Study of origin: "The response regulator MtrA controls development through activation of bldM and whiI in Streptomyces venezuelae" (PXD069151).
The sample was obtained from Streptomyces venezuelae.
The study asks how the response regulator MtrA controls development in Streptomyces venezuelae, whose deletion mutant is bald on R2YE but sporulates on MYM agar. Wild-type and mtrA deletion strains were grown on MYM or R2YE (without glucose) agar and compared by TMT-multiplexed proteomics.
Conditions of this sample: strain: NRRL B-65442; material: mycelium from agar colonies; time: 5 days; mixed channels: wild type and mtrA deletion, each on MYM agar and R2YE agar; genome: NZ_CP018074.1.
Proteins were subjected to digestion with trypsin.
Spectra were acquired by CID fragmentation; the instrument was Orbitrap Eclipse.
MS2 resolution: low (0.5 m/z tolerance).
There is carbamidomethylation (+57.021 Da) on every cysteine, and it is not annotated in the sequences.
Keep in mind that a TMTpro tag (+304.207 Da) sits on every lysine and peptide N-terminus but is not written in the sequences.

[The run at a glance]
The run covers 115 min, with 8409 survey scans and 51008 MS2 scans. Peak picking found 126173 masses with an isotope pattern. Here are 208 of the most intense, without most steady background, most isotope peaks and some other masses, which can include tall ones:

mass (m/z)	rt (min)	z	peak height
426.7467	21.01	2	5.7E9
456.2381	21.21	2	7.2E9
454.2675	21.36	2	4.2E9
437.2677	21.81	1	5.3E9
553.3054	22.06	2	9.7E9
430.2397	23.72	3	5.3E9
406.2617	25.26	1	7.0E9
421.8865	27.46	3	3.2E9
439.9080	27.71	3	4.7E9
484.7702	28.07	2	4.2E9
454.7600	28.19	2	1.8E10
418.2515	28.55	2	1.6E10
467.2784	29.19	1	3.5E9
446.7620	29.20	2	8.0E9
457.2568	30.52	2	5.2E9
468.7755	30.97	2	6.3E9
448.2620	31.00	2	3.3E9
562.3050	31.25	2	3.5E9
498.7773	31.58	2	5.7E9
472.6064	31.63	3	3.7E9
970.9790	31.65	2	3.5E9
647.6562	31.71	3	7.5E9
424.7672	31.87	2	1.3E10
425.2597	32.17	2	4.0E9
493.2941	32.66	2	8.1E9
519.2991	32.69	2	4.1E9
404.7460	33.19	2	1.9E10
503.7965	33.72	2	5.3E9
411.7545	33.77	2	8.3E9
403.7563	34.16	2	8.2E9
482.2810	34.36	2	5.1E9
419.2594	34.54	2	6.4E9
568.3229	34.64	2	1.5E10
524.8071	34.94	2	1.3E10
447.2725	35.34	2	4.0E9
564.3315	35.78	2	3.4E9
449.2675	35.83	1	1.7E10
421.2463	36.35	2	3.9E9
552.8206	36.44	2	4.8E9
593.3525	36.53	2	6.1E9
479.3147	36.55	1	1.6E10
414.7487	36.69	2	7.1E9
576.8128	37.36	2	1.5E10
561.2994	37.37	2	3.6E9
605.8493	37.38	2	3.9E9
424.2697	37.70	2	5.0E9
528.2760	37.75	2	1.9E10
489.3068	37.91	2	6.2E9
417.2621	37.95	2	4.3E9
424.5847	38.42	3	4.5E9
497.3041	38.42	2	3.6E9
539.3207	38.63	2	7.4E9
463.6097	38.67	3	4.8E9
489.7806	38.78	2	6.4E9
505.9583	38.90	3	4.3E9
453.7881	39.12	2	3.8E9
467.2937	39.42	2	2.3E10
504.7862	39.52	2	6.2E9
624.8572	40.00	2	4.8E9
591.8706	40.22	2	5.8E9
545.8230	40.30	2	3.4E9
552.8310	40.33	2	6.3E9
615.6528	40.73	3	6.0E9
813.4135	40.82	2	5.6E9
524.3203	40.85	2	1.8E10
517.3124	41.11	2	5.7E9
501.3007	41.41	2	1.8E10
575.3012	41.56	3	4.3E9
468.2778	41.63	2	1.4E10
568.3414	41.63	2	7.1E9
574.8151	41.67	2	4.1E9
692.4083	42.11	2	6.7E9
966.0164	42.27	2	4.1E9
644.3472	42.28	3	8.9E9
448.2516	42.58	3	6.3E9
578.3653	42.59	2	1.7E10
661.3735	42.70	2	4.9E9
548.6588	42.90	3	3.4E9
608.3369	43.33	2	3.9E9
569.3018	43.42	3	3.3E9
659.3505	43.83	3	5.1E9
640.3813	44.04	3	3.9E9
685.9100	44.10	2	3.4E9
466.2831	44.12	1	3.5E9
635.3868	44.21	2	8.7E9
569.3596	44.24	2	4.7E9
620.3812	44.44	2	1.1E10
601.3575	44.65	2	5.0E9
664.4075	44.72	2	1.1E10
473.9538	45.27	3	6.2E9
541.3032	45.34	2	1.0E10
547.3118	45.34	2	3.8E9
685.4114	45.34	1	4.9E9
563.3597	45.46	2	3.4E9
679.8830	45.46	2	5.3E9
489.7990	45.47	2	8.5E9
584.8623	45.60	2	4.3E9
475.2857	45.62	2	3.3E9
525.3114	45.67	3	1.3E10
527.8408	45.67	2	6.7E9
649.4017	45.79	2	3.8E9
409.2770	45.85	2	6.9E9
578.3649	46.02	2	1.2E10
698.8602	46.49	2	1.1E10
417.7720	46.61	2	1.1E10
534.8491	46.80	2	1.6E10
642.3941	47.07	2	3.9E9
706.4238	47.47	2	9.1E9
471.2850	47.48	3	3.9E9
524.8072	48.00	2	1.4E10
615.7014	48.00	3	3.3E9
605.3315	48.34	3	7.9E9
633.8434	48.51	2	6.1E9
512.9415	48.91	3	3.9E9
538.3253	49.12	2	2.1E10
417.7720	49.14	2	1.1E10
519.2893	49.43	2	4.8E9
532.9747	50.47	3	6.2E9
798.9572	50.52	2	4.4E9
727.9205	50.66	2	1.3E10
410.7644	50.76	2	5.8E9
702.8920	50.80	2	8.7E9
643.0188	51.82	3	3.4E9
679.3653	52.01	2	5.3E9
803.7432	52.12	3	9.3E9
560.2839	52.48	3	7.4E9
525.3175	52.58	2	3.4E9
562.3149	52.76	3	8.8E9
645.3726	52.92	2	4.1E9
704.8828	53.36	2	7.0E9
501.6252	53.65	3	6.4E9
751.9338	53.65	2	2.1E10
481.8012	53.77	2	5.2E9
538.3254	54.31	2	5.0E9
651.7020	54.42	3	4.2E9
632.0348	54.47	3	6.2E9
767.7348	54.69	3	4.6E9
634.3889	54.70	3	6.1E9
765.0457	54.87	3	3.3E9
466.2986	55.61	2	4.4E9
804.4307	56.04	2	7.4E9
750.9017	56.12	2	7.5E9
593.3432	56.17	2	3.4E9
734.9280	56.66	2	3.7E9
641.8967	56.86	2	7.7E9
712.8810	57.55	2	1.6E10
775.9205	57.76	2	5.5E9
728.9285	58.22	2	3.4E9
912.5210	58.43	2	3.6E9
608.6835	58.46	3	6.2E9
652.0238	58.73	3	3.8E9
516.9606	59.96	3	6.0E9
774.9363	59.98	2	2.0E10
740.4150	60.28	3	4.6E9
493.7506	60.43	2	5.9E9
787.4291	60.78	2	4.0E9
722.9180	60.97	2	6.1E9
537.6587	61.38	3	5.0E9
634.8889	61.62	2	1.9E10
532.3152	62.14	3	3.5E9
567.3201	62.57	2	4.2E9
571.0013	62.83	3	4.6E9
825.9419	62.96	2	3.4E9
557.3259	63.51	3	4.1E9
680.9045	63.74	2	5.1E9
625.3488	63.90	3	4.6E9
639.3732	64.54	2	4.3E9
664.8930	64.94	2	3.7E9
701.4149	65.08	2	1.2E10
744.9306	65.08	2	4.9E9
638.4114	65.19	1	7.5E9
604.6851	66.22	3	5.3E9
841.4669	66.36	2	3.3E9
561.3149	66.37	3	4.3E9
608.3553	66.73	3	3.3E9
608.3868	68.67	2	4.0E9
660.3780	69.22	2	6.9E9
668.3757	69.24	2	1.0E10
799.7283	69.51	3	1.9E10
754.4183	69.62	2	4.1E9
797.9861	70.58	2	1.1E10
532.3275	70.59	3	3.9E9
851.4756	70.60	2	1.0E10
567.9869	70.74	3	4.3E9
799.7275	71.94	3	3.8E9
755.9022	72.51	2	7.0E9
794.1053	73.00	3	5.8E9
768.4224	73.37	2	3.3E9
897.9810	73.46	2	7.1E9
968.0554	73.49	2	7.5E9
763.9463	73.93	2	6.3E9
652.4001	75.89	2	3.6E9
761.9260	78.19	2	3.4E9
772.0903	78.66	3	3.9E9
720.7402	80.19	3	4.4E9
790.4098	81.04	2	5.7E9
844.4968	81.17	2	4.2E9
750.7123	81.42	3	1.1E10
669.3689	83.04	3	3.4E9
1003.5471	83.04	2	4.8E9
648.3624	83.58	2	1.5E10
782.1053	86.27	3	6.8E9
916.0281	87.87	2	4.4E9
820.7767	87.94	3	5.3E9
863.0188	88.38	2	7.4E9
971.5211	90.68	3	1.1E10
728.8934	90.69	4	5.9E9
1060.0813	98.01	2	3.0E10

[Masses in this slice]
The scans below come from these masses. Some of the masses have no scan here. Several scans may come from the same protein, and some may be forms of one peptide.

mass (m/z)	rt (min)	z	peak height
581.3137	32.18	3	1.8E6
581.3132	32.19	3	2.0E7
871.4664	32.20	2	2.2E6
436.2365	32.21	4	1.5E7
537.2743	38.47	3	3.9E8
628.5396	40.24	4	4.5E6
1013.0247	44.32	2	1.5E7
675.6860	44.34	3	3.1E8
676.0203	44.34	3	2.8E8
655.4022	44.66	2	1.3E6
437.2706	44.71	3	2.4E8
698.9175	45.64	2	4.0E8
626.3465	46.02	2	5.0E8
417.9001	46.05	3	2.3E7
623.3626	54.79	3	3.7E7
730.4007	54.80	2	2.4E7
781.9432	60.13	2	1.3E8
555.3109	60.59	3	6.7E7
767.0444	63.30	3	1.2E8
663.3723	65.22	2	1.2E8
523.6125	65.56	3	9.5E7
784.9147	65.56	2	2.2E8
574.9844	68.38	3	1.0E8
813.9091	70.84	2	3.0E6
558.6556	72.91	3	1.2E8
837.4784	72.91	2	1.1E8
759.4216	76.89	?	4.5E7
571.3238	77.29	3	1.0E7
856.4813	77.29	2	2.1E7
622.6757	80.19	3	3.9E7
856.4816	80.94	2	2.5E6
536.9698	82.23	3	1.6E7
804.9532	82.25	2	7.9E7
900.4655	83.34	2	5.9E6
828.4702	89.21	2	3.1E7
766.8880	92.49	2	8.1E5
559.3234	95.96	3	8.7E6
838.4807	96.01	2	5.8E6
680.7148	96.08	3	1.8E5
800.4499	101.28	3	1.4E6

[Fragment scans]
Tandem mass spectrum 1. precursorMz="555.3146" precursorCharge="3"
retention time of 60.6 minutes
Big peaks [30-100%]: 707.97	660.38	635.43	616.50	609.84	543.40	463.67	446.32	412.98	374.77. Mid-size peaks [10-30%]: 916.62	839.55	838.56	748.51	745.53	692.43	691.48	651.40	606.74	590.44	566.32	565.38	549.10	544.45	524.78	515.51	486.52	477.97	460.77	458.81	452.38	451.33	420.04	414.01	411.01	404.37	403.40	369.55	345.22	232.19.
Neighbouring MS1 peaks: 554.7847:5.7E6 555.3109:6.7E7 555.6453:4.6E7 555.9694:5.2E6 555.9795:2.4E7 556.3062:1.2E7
Candidates, best first:
#1 TTQIGDQGLTIGR | 50%
#2 TTQIGDQGLTLGR | 50%
Leucine and isoleucine cannot be told apart here.
Assignments (first sequence): 609.84 [b9^2+], 635.43 [b3], 707.97 [b11-H2O^2+], 446.32 [y4], 660.38 [b10^2+], 616.50 [y6], 374.77 [b4^2+], 524.78 [b7^2+], 515.51 [y10^2+], 232.19 [y2], 916.62 [y9], 748.51 [b4], 345.22 [y3], 458.81 [y9^2+], 460.77 [b6^2+], 651.40 [b10-H2O^2+], 745.53 [b12^2+]

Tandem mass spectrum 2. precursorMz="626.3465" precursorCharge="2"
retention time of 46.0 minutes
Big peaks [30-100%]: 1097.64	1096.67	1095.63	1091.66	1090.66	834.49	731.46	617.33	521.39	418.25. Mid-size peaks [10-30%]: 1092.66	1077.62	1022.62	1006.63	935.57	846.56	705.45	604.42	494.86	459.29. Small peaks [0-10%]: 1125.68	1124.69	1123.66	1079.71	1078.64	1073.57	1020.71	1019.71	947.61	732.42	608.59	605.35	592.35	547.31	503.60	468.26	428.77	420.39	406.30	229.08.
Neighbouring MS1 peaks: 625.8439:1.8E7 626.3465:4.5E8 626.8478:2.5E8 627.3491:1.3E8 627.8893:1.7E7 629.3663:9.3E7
Candidates, best first:
#1 TDALETAAR | 99%
Assignments: 731.46 [y7], 521.39 [b2], 834.49 [b5], 418.25 [y4], 617.33 [prec-H2O^2+], 1077.62 [b8], 1006.63 [b7], 846.56 [y8], 705.45 [b4], 935.57 [b6], 406.30 [b1], 592.35 [b3], 547.31 [y5], 1078.64 [b8 13C], 229.08 [y2-NH3], 732.42 [y7 13C]

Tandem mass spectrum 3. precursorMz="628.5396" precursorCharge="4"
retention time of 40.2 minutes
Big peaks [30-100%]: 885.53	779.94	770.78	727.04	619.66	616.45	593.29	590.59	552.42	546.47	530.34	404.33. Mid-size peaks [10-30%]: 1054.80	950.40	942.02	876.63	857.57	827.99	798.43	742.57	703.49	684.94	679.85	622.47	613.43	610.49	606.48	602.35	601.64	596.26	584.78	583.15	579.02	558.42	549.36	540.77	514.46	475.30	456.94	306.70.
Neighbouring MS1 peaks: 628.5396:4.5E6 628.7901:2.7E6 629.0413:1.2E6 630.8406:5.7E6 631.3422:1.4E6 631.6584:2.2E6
Candidates, best first:
#1 VPGAIDNGDHGDTACDHYHR | 99%
Assignments: 552.42 [y14^3+], 885.53 [y15^2+], 404.33 [b1], 779.94 [b19^3+], 616.45 [y10^2+], 727.04 [b12^2+], 590.59 [y15^3+], 530.34 [a3 or y8^2+], 770.78 [y13^2+], 827.99 [y14^2+], 684.94 [y11^2+], 857.57 [b6], 703.49 [y19^3+], 950.40 [b16^2+], 742.57 [b5 or y12^2+], 306.70 [y4^2+], 475.30 [y3], 558.42 [b3], 679.85 [b17^3+], 1054.80 [y19^2+], 514.46 [y13^3+]

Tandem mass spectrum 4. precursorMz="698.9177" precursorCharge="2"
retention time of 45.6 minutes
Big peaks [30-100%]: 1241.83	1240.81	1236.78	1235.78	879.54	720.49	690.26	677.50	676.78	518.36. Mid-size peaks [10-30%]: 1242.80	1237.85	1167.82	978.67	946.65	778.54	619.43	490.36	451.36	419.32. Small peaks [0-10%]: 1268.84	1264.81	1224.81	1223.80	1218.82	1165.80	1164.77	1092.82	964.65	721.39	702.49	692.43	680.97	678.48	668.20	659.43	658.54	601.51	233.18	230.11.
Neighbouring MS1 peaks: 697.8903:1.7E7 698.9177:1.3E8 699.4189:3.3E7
Candidates, best first:
#1 NVTTPEK | 99%
Assignments: 677.50 [y3], 720.49 [b4], 690.26 [prec-H2O^2+], 879.54 [y5], 518.36 [b2], 619.43 [b3], 419.32 [b1], 451.36 [y1], 778.54 [y4], 946.65 [b6], 978.67 [y6], 490.36 [a2], 702.49 [b4-H2O], 678.48 [y3 13C], 721.39 [b4 13C], 692.43 [a4], 601.51 [b3-H2O]

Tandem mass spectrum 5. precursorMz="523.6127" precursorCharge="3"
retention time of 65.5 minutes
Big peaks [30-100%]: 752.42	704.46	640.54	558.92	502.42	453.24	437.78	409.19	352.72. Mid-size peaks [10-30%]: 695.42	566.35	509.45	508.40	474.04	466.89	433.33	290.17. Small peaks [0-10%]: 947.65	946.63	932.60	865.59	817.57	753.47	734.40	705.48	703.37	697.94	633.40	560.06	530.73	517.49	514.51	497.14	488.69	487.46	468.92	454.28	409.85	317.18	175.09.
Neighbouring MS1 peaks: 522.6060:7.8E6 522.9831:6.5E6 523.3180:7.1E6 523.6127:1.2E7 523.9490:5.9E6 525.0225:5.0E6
Candidates, best first:
#1 GEAAALGELYDR | 99%
Assignments: 558.92 [b9^2+], 409.19 [b6^2+], 752.42 [y6], 453.24 [y3], 502.42 [b8^2+], 704.46 [b5], 437.78 [b7^2+], 352.72 [b5^2+], 640.54 [b10^2+], 695.42 [y5], 566.35 [y4], 290.17 [y2], 433.33 [y7^2+], 633.40 [b4], 753.47 [y6 13C], 865.59 [y7], 697.94 [b11^2+], 468.92 [y8^2+], 734.40 [y6-H2O], 817.57 [b6], 705.48 [b5 13C], 175.09 [y1], 454.28 [y3 13C]

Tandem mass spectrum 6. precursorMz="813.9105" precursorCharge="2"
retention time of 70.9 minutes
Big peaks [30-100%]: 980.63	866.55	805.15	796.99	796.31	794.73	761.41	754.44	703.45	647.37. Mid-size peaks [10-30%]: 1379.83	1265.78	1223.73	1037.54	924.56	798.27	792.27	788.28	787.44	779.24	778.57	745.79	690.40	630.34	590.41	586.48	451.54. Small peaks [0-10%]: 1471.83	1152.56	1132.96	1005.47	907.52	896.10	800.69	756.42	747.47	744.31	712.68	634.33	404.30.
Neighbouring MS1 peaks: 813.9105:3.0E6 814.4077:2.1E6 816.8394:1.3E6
Candidates, best first:
#1 VADLYNGPMNQT | 99%
Assignments: 980.63 [b6], 866.55 [b5], 805.15 [prec-H2O^2+], 647.37 [y6], 761.41 [y7], 703.45 [b4], 1037.54 [y9], 1265.78 [b9], 590.41 [b3 or y5], 1379.83 [b10], 1223.73 [y11], 630.34 [y6-NH3], 924.56 [y8], 404.30 [b1], 907.52 [y8-NH3], 744.31 [y7-NH3], 1152.56 [y10]

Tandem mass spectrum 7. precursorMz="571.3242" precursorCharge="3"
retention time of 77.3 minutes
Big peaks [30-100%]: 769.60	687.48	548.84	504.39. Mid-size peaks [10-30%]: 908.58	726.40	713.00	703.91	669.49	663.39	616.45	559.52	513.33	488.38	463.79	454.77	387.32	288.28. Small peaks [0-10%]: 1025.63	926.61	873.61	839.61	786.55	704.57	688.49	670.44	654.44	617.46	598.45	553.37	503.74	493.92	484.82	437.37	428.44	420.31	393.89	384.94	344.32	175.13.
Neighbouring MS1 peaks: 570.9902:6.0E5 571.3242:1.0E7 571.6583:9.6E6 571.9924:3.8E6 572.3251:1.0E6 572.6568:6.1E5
Candidates, best first:
#1 EYELSVAQTVLR | 99%
Assignments: 504.39 [b6-H2O^2+], 548.84 [b7^2+], 687.48 [y6], 769.60 [b11^2+], 703.91 [b10-H2O^2+], 616.45 [y5], 513.33 [b6^2+], 463.79 [b5^2+], 663.39 [b9^2+], 713.00 [b10^2+], 488.38 [y4], 669.49 [y6-H2O], 908.58 [b5-H2O], 726.40 [b3], 387.32 [y3], 288.28 [y2], 420.31 [b4^2+], 598.45 [y5-H2O], 786.55 [y7], 873.61 [y8], 839.61 [b4], 437.37 [y8^2+], 926.61 [b5], 688.49 [y6 13C], 654.44 [b9-H2O^2+], 175.13 [y1], 493.92 [y9^2+], 393.89 [y7^2+], 344.32 [y6^2+], 428.44 [y8-H2O^2+], 384.94 [y7-H2O^2+], 1025.63 [b6], 617.46 [y5 13C], 484.82 [y9-H2O^2+]

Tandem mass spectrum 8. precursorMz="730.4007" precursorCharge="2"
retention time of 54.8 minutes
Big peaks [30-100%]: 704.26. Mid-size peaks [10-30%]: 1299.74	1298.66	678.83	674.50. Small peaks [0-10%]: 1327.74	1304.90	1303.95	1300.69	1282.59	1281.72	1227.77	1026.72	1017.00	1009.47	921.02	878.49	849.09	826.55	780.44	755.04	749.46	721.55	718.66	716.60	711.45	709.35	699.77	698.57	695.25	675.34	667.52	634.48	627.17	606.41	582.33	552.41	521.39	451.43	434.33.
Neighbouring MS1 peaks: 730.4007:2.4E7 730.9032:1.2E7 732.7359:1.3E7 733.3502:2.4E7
Candidates, best first:
#1 ESIDEMK | 99%
Assignments: 749.46 [b4], 1026.72 [y6], 711.45 [y3], 451.43 [y1], 826.55 [y4], 1009.47 [b6], 878.49 [b5], 634.48 [b3], 606.41 [a3], 521.39 [b2]

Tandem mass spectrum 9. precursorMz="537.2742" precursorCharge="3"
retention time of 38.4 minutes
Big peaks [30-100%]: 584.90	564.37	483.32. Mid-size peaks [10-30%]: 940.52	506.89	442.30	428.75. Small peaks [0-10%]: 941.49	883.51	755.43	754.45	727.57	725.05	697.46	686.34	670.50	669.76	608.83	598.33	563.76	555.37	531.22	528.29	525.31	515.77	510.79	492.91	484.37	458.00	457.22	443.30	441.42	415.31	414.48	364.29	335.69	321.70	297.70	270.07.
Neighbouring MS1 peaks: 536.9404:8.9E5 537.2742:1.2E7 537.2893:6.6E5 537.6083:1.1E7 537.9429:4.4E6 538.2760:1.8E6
Candidates, best first:
#1 HPMGEGVDPNPR | 99%
Assignments: 564.37 [b8^2+], 483.32 [y4], 584.90 [y11^2+], 442.30 [b1 or y8^2+], 428.75 [b5^2+], 506.89 [b7^2+], 940.52 [y9], 457.22 [b6^2+], 598.33 [y5], 754.45 [y7], 335.69 [b3^2+], 484.37 [y4 13C], 364.29 [b4^2+], 555.37 [b8-H2O^2+], 669.76 [b10^2+], 941.49 [y9 13C], 883.51 [y8], 755.43 [y7 13C]

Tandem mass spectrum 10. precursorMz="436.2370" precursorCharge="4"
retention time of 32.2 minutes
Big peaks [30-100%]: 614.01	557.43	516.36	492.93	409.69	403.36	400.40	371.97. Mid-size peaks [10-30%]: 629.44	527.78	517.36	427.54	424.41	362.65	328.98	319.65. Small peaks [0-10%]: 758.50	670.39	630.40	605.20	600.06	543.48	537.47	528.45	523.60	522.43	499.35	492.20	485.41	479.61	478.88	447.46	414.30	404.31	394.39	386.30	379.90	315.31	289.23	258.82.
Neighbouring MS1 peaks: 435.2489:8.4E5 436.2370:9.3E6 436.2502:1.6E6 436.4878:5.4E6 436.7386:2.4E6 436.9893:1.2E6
Candidates, best first:
#1 ERQEHELINNR | 99%
Assignments: 557.43 [b6^2+], 492.93 [b5^2+], 371.97 [b6^3+], 409.69 [b7^3+], 614.01 [b7^2+], 403.36 [y3], 516.36 [y4], 629.44 [y5], 328.98 [b5^3+], 517.36 [y4 13C], 424.41 [b4^2+], 404.31 [y3 13C], 289.23 [y2], 630.40 [y5 13C], 386.30 [y3-NH3], 758.50 [y6], 315.31 [y5^2+], 499.35 [y4-NH3], 670.39 [b8^2+], 379.90 [y6^2+]

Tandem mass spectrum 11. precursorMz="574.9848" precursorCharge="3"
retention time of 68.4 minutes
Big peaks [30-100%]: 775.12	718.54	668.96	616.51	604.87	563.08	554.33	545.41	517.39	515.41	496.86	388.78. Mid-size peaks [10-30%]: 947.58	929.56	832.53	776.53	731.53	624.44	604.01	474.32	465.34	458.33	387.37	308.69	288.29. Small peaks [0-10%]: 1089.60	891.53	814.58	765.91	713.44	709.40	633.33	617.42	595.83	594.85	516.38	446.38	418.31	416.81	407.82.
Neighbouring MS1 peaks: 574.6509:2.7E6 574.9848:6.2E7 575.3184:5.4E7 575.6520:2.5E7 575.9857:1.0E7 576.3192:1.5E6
Candidates, best first:
#1 IVVCDTDTGAVLR | 99%
Assignments: 616.51 [b3 or y6], 604.87 [b8^2+], 718.54 [b11^2+], 554.33 [y10^2+ or b7^2+], 545.41 [b7-H2O^2+ or y10-H2O^2+], 515.41 [y5], 496.86 [b6^2+], 668.96 [b10^2+], 517.39 [b2], 775.12 [b12^2+], 388.78 [b4^2+], 624.44 [b9-H2O^2+], 288.29 [y2], 387.37 [y3], 731.53 [y7], 929.56 [y9-H2O], 465.34 [y9-H2O^2+], 308.69 [y6^2+], 947.58 [y9], 458.33 [y4], 776.53 [b4], 604.01 [y11^2+], 474.32 [y9^2+], 832.53 [y8], 891.53 [b5], 765.91 [b12-H2O^2+], 713.44 [y7-H2O], 446.38 [b5^2+], 407.82 [y8-H2O^2+], 709.40 [b11-H2O^2+], 633.33 [b9^2+], 418.31 [b1], 416.81 [y8^2+], 594.85 [y11-H2O^2+], 516.38 [y5 13C]

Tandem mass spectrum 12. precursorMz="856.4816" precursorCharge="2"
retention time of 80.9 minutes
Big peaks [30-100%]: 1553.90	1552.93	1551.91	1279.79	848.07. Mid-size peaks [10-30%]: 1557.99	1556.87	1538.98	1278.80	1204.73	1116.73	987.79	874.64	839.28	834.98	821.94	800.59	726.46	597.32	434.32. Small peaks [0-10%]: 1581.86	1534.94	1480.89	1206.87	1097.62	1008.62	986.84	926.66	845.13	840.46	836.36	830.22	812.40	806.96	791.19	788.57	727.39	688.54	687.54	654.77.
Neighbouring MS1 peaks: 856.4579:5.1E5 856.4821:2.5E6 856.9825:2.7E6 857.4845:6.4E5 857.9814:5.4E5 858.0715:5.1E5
Same neutral mass as scan 7, in a different charge state, but 4 min later. The peaks in common include scan 7's b3, b5 and y6.
Candidates, best first:
#1 EYELSVAQTVLR | 99%
Assignments: 726.46 [b3], 434.32 [b1], 1278.80 [y11], 597.32 [b2], 727.39 [b3 13C], 986.84 [y9], 687.54 [y6], 1097.62 [y10-H2O], 926.66 [b5]

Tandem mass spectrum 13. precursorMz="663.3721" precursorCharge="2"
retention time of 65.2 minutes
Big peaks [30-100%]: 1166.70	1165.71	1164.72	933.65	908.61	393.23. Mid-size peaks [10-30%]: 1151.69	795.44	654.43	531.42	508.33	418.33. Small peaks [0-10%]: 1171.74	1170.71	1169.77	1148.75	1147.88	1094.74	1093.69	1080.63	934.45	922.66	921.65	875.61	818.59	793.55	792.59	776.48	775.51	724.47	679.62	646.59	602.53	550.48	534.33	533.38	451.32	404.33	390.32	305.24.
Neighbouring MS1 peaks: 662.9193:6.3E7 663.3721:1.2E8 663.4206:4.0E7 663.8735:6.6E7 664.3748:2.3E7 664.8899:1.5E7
Candidates, best first:
#1 LIASEDFAR | 50%
#2 IIASEDFAR | 50%
Leucine and isoleucine cannot be told apart here.
Assignments (first sequence): 933.65 [b6], 393.23 [y3], 908.61 [y8], 418.33 [b1], 654.43 [prec-H2O^2+], 1151.69 [b8], 508.33 [y4], 795.44 [y7], 531.42 [b2], 818.59 [b5], 602.53 [b3], 390.32 [a1], 1080.63 [b7], 724.47 [y6], 934.45 [b6 13C]

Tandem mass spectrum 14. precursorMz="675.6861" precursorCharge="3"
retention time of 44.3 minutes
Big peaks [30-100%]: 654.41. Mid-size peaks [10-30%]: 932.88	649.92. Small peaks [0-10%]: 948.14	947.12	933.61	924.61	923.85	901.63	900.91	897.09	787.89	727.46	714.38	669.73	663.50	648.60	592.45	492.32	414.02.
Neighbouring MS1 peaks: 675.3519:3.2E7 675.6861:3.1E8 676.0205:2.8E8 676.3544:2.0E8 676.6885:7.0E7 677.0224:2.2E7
Candidates, best first:
#1 YTREESIDEM[Oxidation]K | 90%
Assignments: 649.92 [b8^2+], 727.46 [y3], 714.38 [b9^2+], 669.73 [prec-H2O^3+]

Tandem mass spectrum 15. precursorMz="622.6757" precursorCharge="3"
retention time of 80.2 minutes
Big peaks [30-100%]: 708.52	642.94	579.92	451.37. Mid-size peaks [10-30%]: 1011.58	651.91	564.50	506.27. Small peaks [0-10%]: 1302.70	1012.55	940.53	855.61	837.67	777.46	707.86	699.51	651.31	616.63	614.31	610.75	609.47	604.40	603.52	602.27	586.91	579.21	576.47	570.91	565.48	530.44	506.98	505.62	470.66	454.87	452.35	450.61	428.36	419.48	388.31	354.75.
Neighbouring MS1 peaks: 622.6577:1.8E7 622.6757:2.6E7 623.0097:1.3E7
Candidates, best first:
#1 DLDEYAFSGLK | 99%
Assignments: 708.52 [y4], 451.37 [y1], 642.94 [b9-H2O^2+], 579.92 [b7^2+], 506.27 [b6^2+], 564.50 [y2], 651.91 [b9^2+], 1011.58 [b6], 452.35 [y1 13C], 940.53 [b5], 699.51 [b10-H2O^2+], 428.36 [y5^2+], 419.48 [y5-H2O^2+], 777.46 [b4], 1012.55 [b6 13C], 565.48 [y2 13C], 1302.70 [b9], 855.61 [y5]

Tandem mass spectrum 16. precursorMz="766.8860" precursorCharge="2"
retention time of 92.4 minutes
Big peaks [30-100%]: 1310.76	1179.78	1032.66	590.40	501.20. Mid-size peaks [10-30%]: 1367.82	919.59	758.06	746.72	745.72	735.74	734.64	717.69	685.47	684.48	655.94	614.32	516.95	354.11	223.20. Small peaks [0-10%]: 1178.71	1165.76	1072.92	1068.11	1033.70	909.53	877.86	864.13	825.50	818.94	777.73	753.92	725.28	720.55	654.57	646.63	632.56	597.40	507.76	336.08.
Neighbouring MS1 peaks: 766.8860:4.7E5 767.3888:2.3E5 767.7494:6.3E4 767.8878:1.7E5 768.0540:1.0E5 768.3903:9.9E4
Candidates, best first:
#1 LVDESALFMGM[Oxidation] | 99%
Assignments: 1179.78 [b8], 1032.66 [b7], 1310.76 [b9], 501.20 [y4], 354.11 [y3], 919.59 [b6], 223.20 [y2], 1367.82 [b10], 614.32 [y5], 758.06 [prec-H2O^2+], 1033.70 [b7 13C], 336.08 [y3-H2O], 632.56 [b3]

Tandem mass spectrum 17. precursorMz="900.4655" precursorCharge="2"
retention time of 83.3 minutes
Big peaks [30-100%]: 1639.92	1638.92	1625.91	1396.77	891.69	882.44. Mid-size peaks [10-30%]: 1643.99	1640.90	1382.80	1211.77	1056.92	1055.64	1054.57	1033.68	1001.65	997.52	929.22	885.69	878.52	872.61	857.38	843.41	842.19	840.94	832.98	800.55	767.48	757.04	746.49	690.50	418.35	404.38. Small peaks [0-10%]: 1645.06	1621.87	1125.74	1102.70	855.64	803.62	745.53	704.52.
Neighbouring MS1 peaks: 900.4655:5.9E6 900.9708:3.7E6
Candidates, best first:
#1 VGQTLTEMFQADR | 50%
#2 VGQTITEMFQADR | 50%
Leucine and isoleucine cannot be told apart here.
Assignments (first sequence): 1396.77 [y12], 1625.91 [b12], 891.69 [prec-H2O^2+], 878.52 [y7-H2O], 404.38 [b1], 997.52 [y8], 1211.77 [y10], 767.48 [y6], 690.50 [b4], 1033.68 [b7], 803.62 [b5]

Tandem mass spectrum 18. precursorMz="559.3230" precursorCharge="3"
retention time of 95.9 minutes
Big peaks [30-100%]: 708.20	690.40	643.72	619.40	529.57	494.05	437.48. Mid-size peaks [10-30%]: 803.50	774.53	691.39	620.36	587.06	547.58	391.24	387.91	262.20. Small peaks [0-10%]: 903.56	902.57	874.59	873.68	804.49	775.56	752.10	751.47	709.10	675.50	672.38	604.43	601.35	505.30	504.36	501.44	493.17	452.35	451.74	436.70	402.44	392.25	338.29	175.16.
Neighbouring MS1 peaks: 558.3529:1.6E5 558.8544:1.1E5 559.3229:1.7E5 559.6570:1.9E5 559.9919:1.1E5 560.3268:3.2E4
Candidates, best first:
#1 EAVAVVLADLESR | 99%
Assignments: 494.05 [b7^2+], 529.57 [b8^2+], 437.48 [b6^2+], 690.40 [y6], 708.20 [b11^2+], 643.72 [b10^2+], 619.40 [y5], 387.91 [b5^2+], 803.50 [y7], 391.24 [y3], 262.20 [y2], 691.39 [y6 13C], 774.53 [b5], 587.06 [b9^2+], 620.36 [y5 13C], 675.50 [b4], 804.49 [y7 13C], 751.47 [b12^2+], 504.36 [y4], 873.68 [b6], 451.74 [y8^2+], 402.44 [y7^2+], 902.57 [y8], 775.56 [b5 13C], 672.38 [y6-H2O], 874.59 [b6 13C], 501.44 [y9^2+], 903.56 [y8 13C], 392.25 [y3 13C], 175.16 [y1], 601.35 [y5-H2O], 604.43 [b3]

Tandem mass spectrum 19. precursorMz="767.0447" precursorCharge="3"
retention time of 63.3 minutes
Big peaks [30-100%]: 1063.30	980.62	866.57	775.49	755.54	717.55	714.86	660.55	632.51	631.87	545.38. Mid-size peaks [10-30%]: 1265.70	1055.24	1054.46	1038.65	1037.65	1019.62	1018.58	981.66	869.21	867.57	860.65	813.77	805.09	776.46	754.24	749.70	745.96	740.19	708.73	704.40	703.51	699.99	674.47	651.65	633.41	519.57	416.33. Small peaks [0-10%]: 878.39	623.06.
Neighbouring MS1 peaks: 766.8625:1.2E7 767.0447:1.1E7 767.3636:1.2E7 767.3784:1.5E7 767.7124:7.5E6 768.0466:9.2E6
Compared with scan 6, this peptide measures about 672.31 Da heavier. The peaks in common include scan 6's b4, b5 and b6.
Candidates, best first:
#1 VADLYNGPM[Oxidation]N[Deamidated]QTEEQLR | 60%
#2 VADLYNGPM[Oxidation]NQ[Deamidated]TEEQLR | 35%
The peaks do not settle the modification site.
Assignments (first sequence): 660.55 [y11^2+], 717.55 [y12^2+], 866.57 [b5], 631.87 [y10^2+], 980.62 [b6], 775.49 [y6], 545.38 [y4], 1063.30 [b16^2+], 1037.65 [b7], 1019.62 [b7-H2O], 703.51 [b4], 867.57 [b5 13C], 1018.58 [y8], 981.66 [b6 13C], 519.57 [b7^2+], 674.47 [y5], 1038.65 [b7 13C], 416.33 [y3], 813.77 [b12^2+], 776.46 [y6 13C], 869.21 [b13-H2O^2+], 704.40 [b4 13C], 878.39 [b13^2+]

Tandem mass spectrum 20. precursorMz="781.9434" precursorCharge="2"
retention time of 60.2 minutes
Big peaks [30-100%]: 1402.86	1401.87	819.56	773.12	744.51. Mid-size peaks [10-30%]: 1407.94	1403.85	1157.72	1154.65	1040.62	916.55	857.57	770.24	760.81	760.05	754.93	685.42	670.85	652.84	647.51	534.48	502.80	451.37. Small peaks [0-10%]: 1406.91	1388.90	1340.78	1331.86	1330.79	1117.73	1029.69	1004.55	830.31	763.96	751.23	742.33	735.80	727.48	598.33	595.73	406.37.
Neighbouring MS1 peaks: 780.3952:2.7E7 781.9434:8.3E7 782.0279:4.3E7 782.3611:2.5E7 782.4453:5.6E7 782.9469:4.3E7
Candidates, best first:
#1 TQIGDQGLTIGR | 50%
#2 TQIGDQGLTLGR | 50%
Leucine and isoleucine cannot be told apart here.
Assignments (first sequence): 744.51 [y7], 819.56 [b5], 773.12 [prec-H2O^2+], 916.55 [y9], 1157.72 [y11], 534.48 [b2], 647.51 [b3], 1004.55 [b7], 1029.69 [y10], 1331.86 [b10], 727.48 [y7-NH3], 1388.90 [b11], 1117.73 [b8], 406.37 [b1]

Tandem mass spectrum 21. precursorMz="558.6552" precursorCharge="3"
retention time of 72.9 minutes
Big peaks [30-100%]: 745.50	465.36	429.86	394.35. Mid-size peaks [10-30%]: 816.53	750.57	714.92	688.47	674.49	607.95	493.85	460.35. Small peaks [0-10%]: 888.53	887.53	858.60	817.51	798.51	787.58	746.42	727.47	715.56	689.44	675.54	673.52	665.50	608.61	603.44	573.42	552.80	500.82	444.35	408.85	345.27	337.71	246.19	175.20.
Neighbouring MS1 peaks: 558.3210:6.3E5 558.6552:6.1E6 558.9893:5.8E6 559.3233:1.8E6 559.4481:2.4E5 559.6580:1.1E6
Candidates, best first:
#1 AIGGALAAGDVEVAR | 99%
Assignments: 465.36 [b8^2+], 429.86 [b7^2+], 745.50 [y7], 394.35 [b6^2+], 493.85 [b9^2+], 816.53 [y8], 674.49 [b5], 714.92 [b13^2+], 750.57 [b14^2+], 688.47 [y6], 887.53 [y9], 746.42 [y7 13C], 444.35 [y9^2+], 665.50 [b12^2+], 787.58 [b6], 246.19 [y2], 573.42 [y5], 345.27 [y3], 500.82 [y10^2+], 817.51 [y8 13C], 858.60 [b7], 727.47 [y7-H2O], 408.85 [y8^2+], 175.20 [y1], 603.44 [b4], 689.44 [y6 13C], 888.53 [y9 13C], 675.54 [b5 13C]

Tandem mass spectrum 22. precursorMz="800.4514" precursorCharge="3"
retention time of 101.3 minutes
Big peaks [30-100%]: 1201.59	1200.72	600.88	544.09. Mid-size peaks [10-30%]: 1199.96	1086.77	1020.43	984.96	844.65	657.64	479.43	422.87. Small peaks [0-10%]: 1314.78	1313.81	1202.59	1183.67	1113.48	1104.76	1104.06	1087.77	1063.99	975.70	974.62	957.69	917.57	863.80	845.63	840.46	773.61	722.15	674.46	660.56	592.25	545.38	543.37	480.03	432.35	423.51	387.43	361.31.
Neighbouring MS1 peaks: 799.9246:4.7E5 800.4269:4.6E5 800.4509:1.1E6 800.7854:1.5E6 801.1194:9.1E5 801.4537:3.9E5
Candidates, best first:
#1 IELLALELPEGNEEIASVR | 99%
Assignments: 600.88 [y11^2+], 1200.72 [y11], 544.09 [b7^2+ or y10-NH3^2+], 1201.59 [y11 13C], 1199.96 [b8], 844.65 [b5], 422.87 [b5^2+], 657.64 [y12^2+], 1086.77 [b7], 1020.43 [b16^2+], 984.96 [b15^2+], 773.61 [b4], 845.63 [b5 13C], 432.35 [y4], 1087.77 [b7 13C], 361.31 [y3], 974.62 [y9], 957.69 [b6], 660.56 [b3], 545.38 [y5], 863.80 [b13^2+], 1313.81 [y12], 543.37 [y10-H2O^2+], 1183.67 [y11-NH3], 1314.78 [y12 13C], 917.57 [y8], 674.46 [y6], 722.15 [y13^2+]

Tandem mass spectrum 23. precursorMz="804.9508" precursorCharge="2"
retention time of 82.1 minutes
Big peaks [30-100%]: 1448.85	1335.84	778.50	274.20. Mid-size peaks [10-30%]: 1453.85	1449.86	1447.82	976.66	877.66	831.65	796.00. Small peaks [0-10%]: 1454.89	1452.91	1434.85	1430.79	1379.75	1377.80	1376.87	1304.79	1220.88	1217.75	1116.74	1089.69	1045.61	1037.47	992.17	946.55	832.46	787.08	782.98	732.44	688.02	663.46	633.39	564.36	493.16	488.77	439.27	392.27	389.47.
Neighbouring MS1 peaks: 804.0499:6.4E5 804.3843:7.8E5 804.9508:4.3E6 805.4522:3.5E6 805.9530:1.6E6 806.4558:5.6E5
Candidates, best first:
#1 STAVDVVLMDVR | 99%
Assignments: 1335.84 [b10], 778.50 [b5], 274.20 [y2], 831.65 [y7], 976.66 [b7], 877.66 [b6], 796.00 [prec-H2O^2+], 1089.69 [b8], 1217.75 [y11], 663.46 [b4], 1045.61 [y9], 1434.85 [b11], 946.55 [y8], 1116.74 [y10], 1220.88 [b9], 564.36 [b3], 392.27 [b1], 732.44 [y6], 389.47 [y3], 832.46 [y7 13C], 633.39 [y5]

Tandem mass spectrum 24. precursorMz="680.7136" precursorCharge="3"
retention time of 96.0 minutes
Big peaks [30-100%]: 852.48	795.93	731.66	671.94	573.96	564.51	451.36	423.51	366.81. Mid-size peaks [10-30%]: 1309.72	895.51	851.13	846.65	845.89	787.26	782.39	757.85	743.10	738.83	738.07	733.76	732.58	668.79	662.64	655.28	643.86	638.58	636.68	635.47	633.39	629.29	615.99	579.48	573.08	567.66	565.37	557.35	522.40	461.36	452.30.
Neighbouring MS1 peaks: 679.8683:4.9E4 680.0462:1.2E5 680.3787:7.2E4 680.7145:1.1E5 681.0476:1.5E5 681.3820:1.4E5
Candidates, best first: unassigned

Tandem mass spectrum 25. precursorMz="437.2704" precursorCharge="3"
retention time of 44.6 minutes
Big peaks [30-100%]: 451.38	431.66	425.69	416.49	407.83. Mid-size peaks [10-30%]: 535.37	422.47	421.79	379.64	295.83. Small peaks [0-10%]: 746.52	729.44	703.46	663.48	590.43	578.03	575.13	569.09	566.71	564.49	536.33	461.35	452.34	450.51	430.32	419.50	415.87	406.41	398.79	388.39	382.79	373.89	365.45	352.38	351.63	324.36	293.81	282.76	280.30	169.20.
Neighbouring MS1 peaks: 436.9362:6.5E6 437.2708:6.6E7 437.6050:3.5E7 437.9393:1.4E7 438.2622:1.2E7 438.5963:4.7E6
Candidates, best first:
#1 TEGPGLK | 85%
Assignments: 451.38 [y1], 431.66 [prec-H2O^3+], 535.37 [b2], 388.39 [y5^2+], 351.63 [y4-NH3^2+], 452.34 [y1 13C], 373.89 [b5^2+], 406.41 [b1], 430.32 [b6^2+], 536.33 [b2 13C], 746.52 [b5]

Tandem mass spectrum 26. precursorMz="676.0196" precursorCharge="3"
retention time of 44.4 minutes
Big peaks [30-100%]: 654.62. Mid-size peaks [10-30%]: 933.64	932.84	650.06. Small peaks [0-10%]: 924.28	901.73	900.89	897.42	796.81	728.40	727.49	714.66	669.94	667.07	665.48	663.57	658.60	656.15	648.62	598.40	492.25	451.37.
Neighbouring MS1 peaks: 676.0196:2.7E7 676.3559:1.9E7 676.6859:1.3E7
Candidates, best first:
#1 YTREESIDEM[Oxidation]K picked at isotope +1 | 80%
Assignments: 650.06 [b8^2+], 727.49 [y3], 714.66 [b9^2+], 669.94 [prec-H2O^3+], 728.40 [y3 13C]

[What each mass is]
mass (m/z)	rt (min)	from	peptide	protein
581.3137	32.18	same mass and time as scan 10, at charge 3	ERQEHELINNR	Crp/Fnr family transcriptional regulator (A0A5P2BSP8)
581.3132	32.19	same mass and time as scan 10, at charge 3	ERQEHELINNR	Crp/Fnr family transcriptional regulator (A0A5P2BSP8)
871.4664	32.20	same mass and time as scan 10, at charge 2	ERQEHELINNR	Crp/Fnr family transcriptional regulator (A0A5P2BSP8)
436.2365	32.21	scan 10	ERQEHELINNR	Crp/Fnr family transcriptional regulator (A0A5P2BSP8)
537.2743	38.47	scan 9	HPMGEGVDPNPR	Acetyl-CoA C-acyltransferase (A0A5P2BI35)
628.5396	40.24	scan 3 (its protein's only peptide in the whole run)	VPGAIDNGDHGDTACDHYHR	Beta-glucosidase (A0A5P2AI56) (rests on one peptide)
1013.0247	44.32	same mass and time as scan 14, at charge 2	YTREESIDEM[Oxidation]K	bfr
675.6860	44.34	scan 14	YTREESIDEM[Oxidation]K	bfr
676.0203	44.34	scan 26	YTREESIDEM[Oxidation]K picked at isotope +1 (uncertain)	bfr, if the peptide is right
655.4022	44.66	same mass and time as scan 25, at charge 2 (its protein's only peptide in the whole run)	TEGPGLK	Phenylacetate--CoA ligase family protein (A0A5P2BJD2) (rests on one peptide)
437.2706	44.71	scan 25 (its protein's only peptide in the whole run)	TEGPGLK	Phenylacetate--CoA ligase family protein (A0A5P2BJD2) (rests on one peptide)
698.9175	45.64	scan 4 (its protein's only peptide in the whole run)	NVTTPEK	Alkaline phosphatase (A0A5P2AZ41) (rests on one peptide)
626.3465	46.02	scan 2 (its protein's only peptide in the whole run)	TDALETAAR	peptidyl-tRNA hydrolase (A0A5P2BJB9) (rests on one peptide)
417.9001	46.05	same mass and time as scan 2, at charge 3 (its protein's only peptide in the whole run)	TDALETAAR	peptidyl-tRNA hydrolase (A0A5P2BJB9) (rests on one peptide)
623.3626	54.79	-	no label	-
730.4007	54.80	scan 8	ESIDEMK	bfr
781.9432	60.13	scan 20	TQIGDQGLTIGR (I or L uncertain)	Acetyl-CoA C-acyltransferase (A0A5P2BI35)
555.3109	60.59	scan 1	TTQIGDQGLTIGR (I or L uncertain)	Acetyl-CoA C-acyltransferase (A0A5P2BI35)
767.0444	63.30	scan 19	VADLYNGPM[Oxidation]N[Deamidated]QTEEQLR (site uncertain)	Crp/Fnr family transcriptional regulator (A0A5P2BSP8)
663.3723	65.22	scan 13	LIASEDFAR (I or L uncertain)	Acetyl-CoA C-acyltransferase (A0A5P2BI35)
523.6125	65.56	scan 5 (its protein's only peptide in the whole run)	GEAAALGELYDR	RNA polymerase subunit sigma-70 (A0A5P2CH98) (rests on one peptide)
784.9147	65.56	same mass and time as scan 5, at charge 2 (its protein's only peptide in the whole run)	GEAAALGELYDR	RNA polymerase subunit sigma-70 (A0A5P2CH98) (rests on one peptide)
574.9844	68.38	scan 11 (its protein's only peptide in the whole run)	IVVCDTDTGAVLR	Sugar kinase (A0A5P2D6U3) (rests on one peptide)
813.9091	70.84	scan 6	VADLYNGPMNQT	Crp/Fnr family transcriptional regulator (A0A5P2BSP8)
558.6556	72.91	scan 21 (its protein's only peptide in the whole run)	AIGGALAAGDVEVAR	cobD (rests on one peptide)
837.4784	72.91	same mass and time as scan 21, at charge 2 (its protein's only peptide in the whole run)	AIGGALAAGDVEVAR	cobD (rests on one peptide)
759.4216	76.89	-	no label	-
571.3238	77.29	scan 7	EYELSVAQTVLR	Crp/Fnr family transcriptional regulator (A0A5P2BSP8)
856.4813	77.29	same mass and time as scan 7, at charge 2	EYELSVAQTVLR	Crp/Fnr family transcriptional regulator (A0A5P2BSP8)
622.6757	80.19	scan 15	DLDEYAFSGLK	DNA-binding response regulator (A0A5P2AT57)
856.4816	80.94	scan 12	EYELSVAQTVLR	Crp/Fnr family transcriptional regulator (A0A5P2BSP8)
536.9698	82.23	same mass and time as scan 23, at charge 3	STAVDVVLMDVR	DNA-binding response regulator (A0A5P2AT57)
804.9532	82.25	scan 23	STAVDVVLMDVR	DNA-binding response regulator (A0A5P2AT57)
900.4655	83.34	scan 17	VGQTLTEMFQADR (I or L uncertain)	bfr
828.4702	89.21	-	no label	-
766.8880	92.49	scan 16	LVDESALFMGM[Oxidation]	Acetyl-CoA C-acyltransferase (A0A5P2BI35)
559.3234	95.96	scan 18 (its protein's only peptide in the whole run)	EAVAVVLADLESR	Cobyrinic acid a,c-diamide synthase (A0A5P2B8Y3) (rests on one peptide)
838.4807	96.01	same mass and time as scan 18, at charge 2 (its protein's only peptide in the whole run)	EAVAVVLADLESR	Cobyrinic acid a,c-diamide synthase (A0A5P2B8Y3) (rests on one peptide)
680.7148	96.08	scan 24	no label	-
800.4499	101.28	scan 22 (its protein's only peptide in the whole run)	IELLALELPEGNEEIASVR	histidine kinase (A0A5P2DP88) (rests on one peptide)

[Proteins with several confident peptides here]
- Scans 1, 9, 13, 16 and 20: 5 peptides of Acetyl-CoA C-acyltransferase (DEJ47_29820, A0A5P2BI35). These scans cover residues 63-75, 129-140, 146-156 and 261-269 of its 408 residues.
- Scans 6, 7, 10, 12 and 19: 4 peptides of Crp/Fnr family transcriptional regulator (DEJ48_09035, A0A5P2BSP8). These scans cover residues 254-265, 270-286 and 294-304 of its 470 residues.
- Scans 8, 14 and 17: 3 peptides of Bacterioferritin (bfr, A0A5P2D6Z1). These scans cover residues 43-53 and 79-91 of its 159 residues. Scan 26 may belong here too.
- Scans 15 and 23: 2 peptides of DNA-binding response regulator (DEJ46_22195, A0A5P2AT57). These scans cover residues 46-57 and 86-96 of its 225 residues.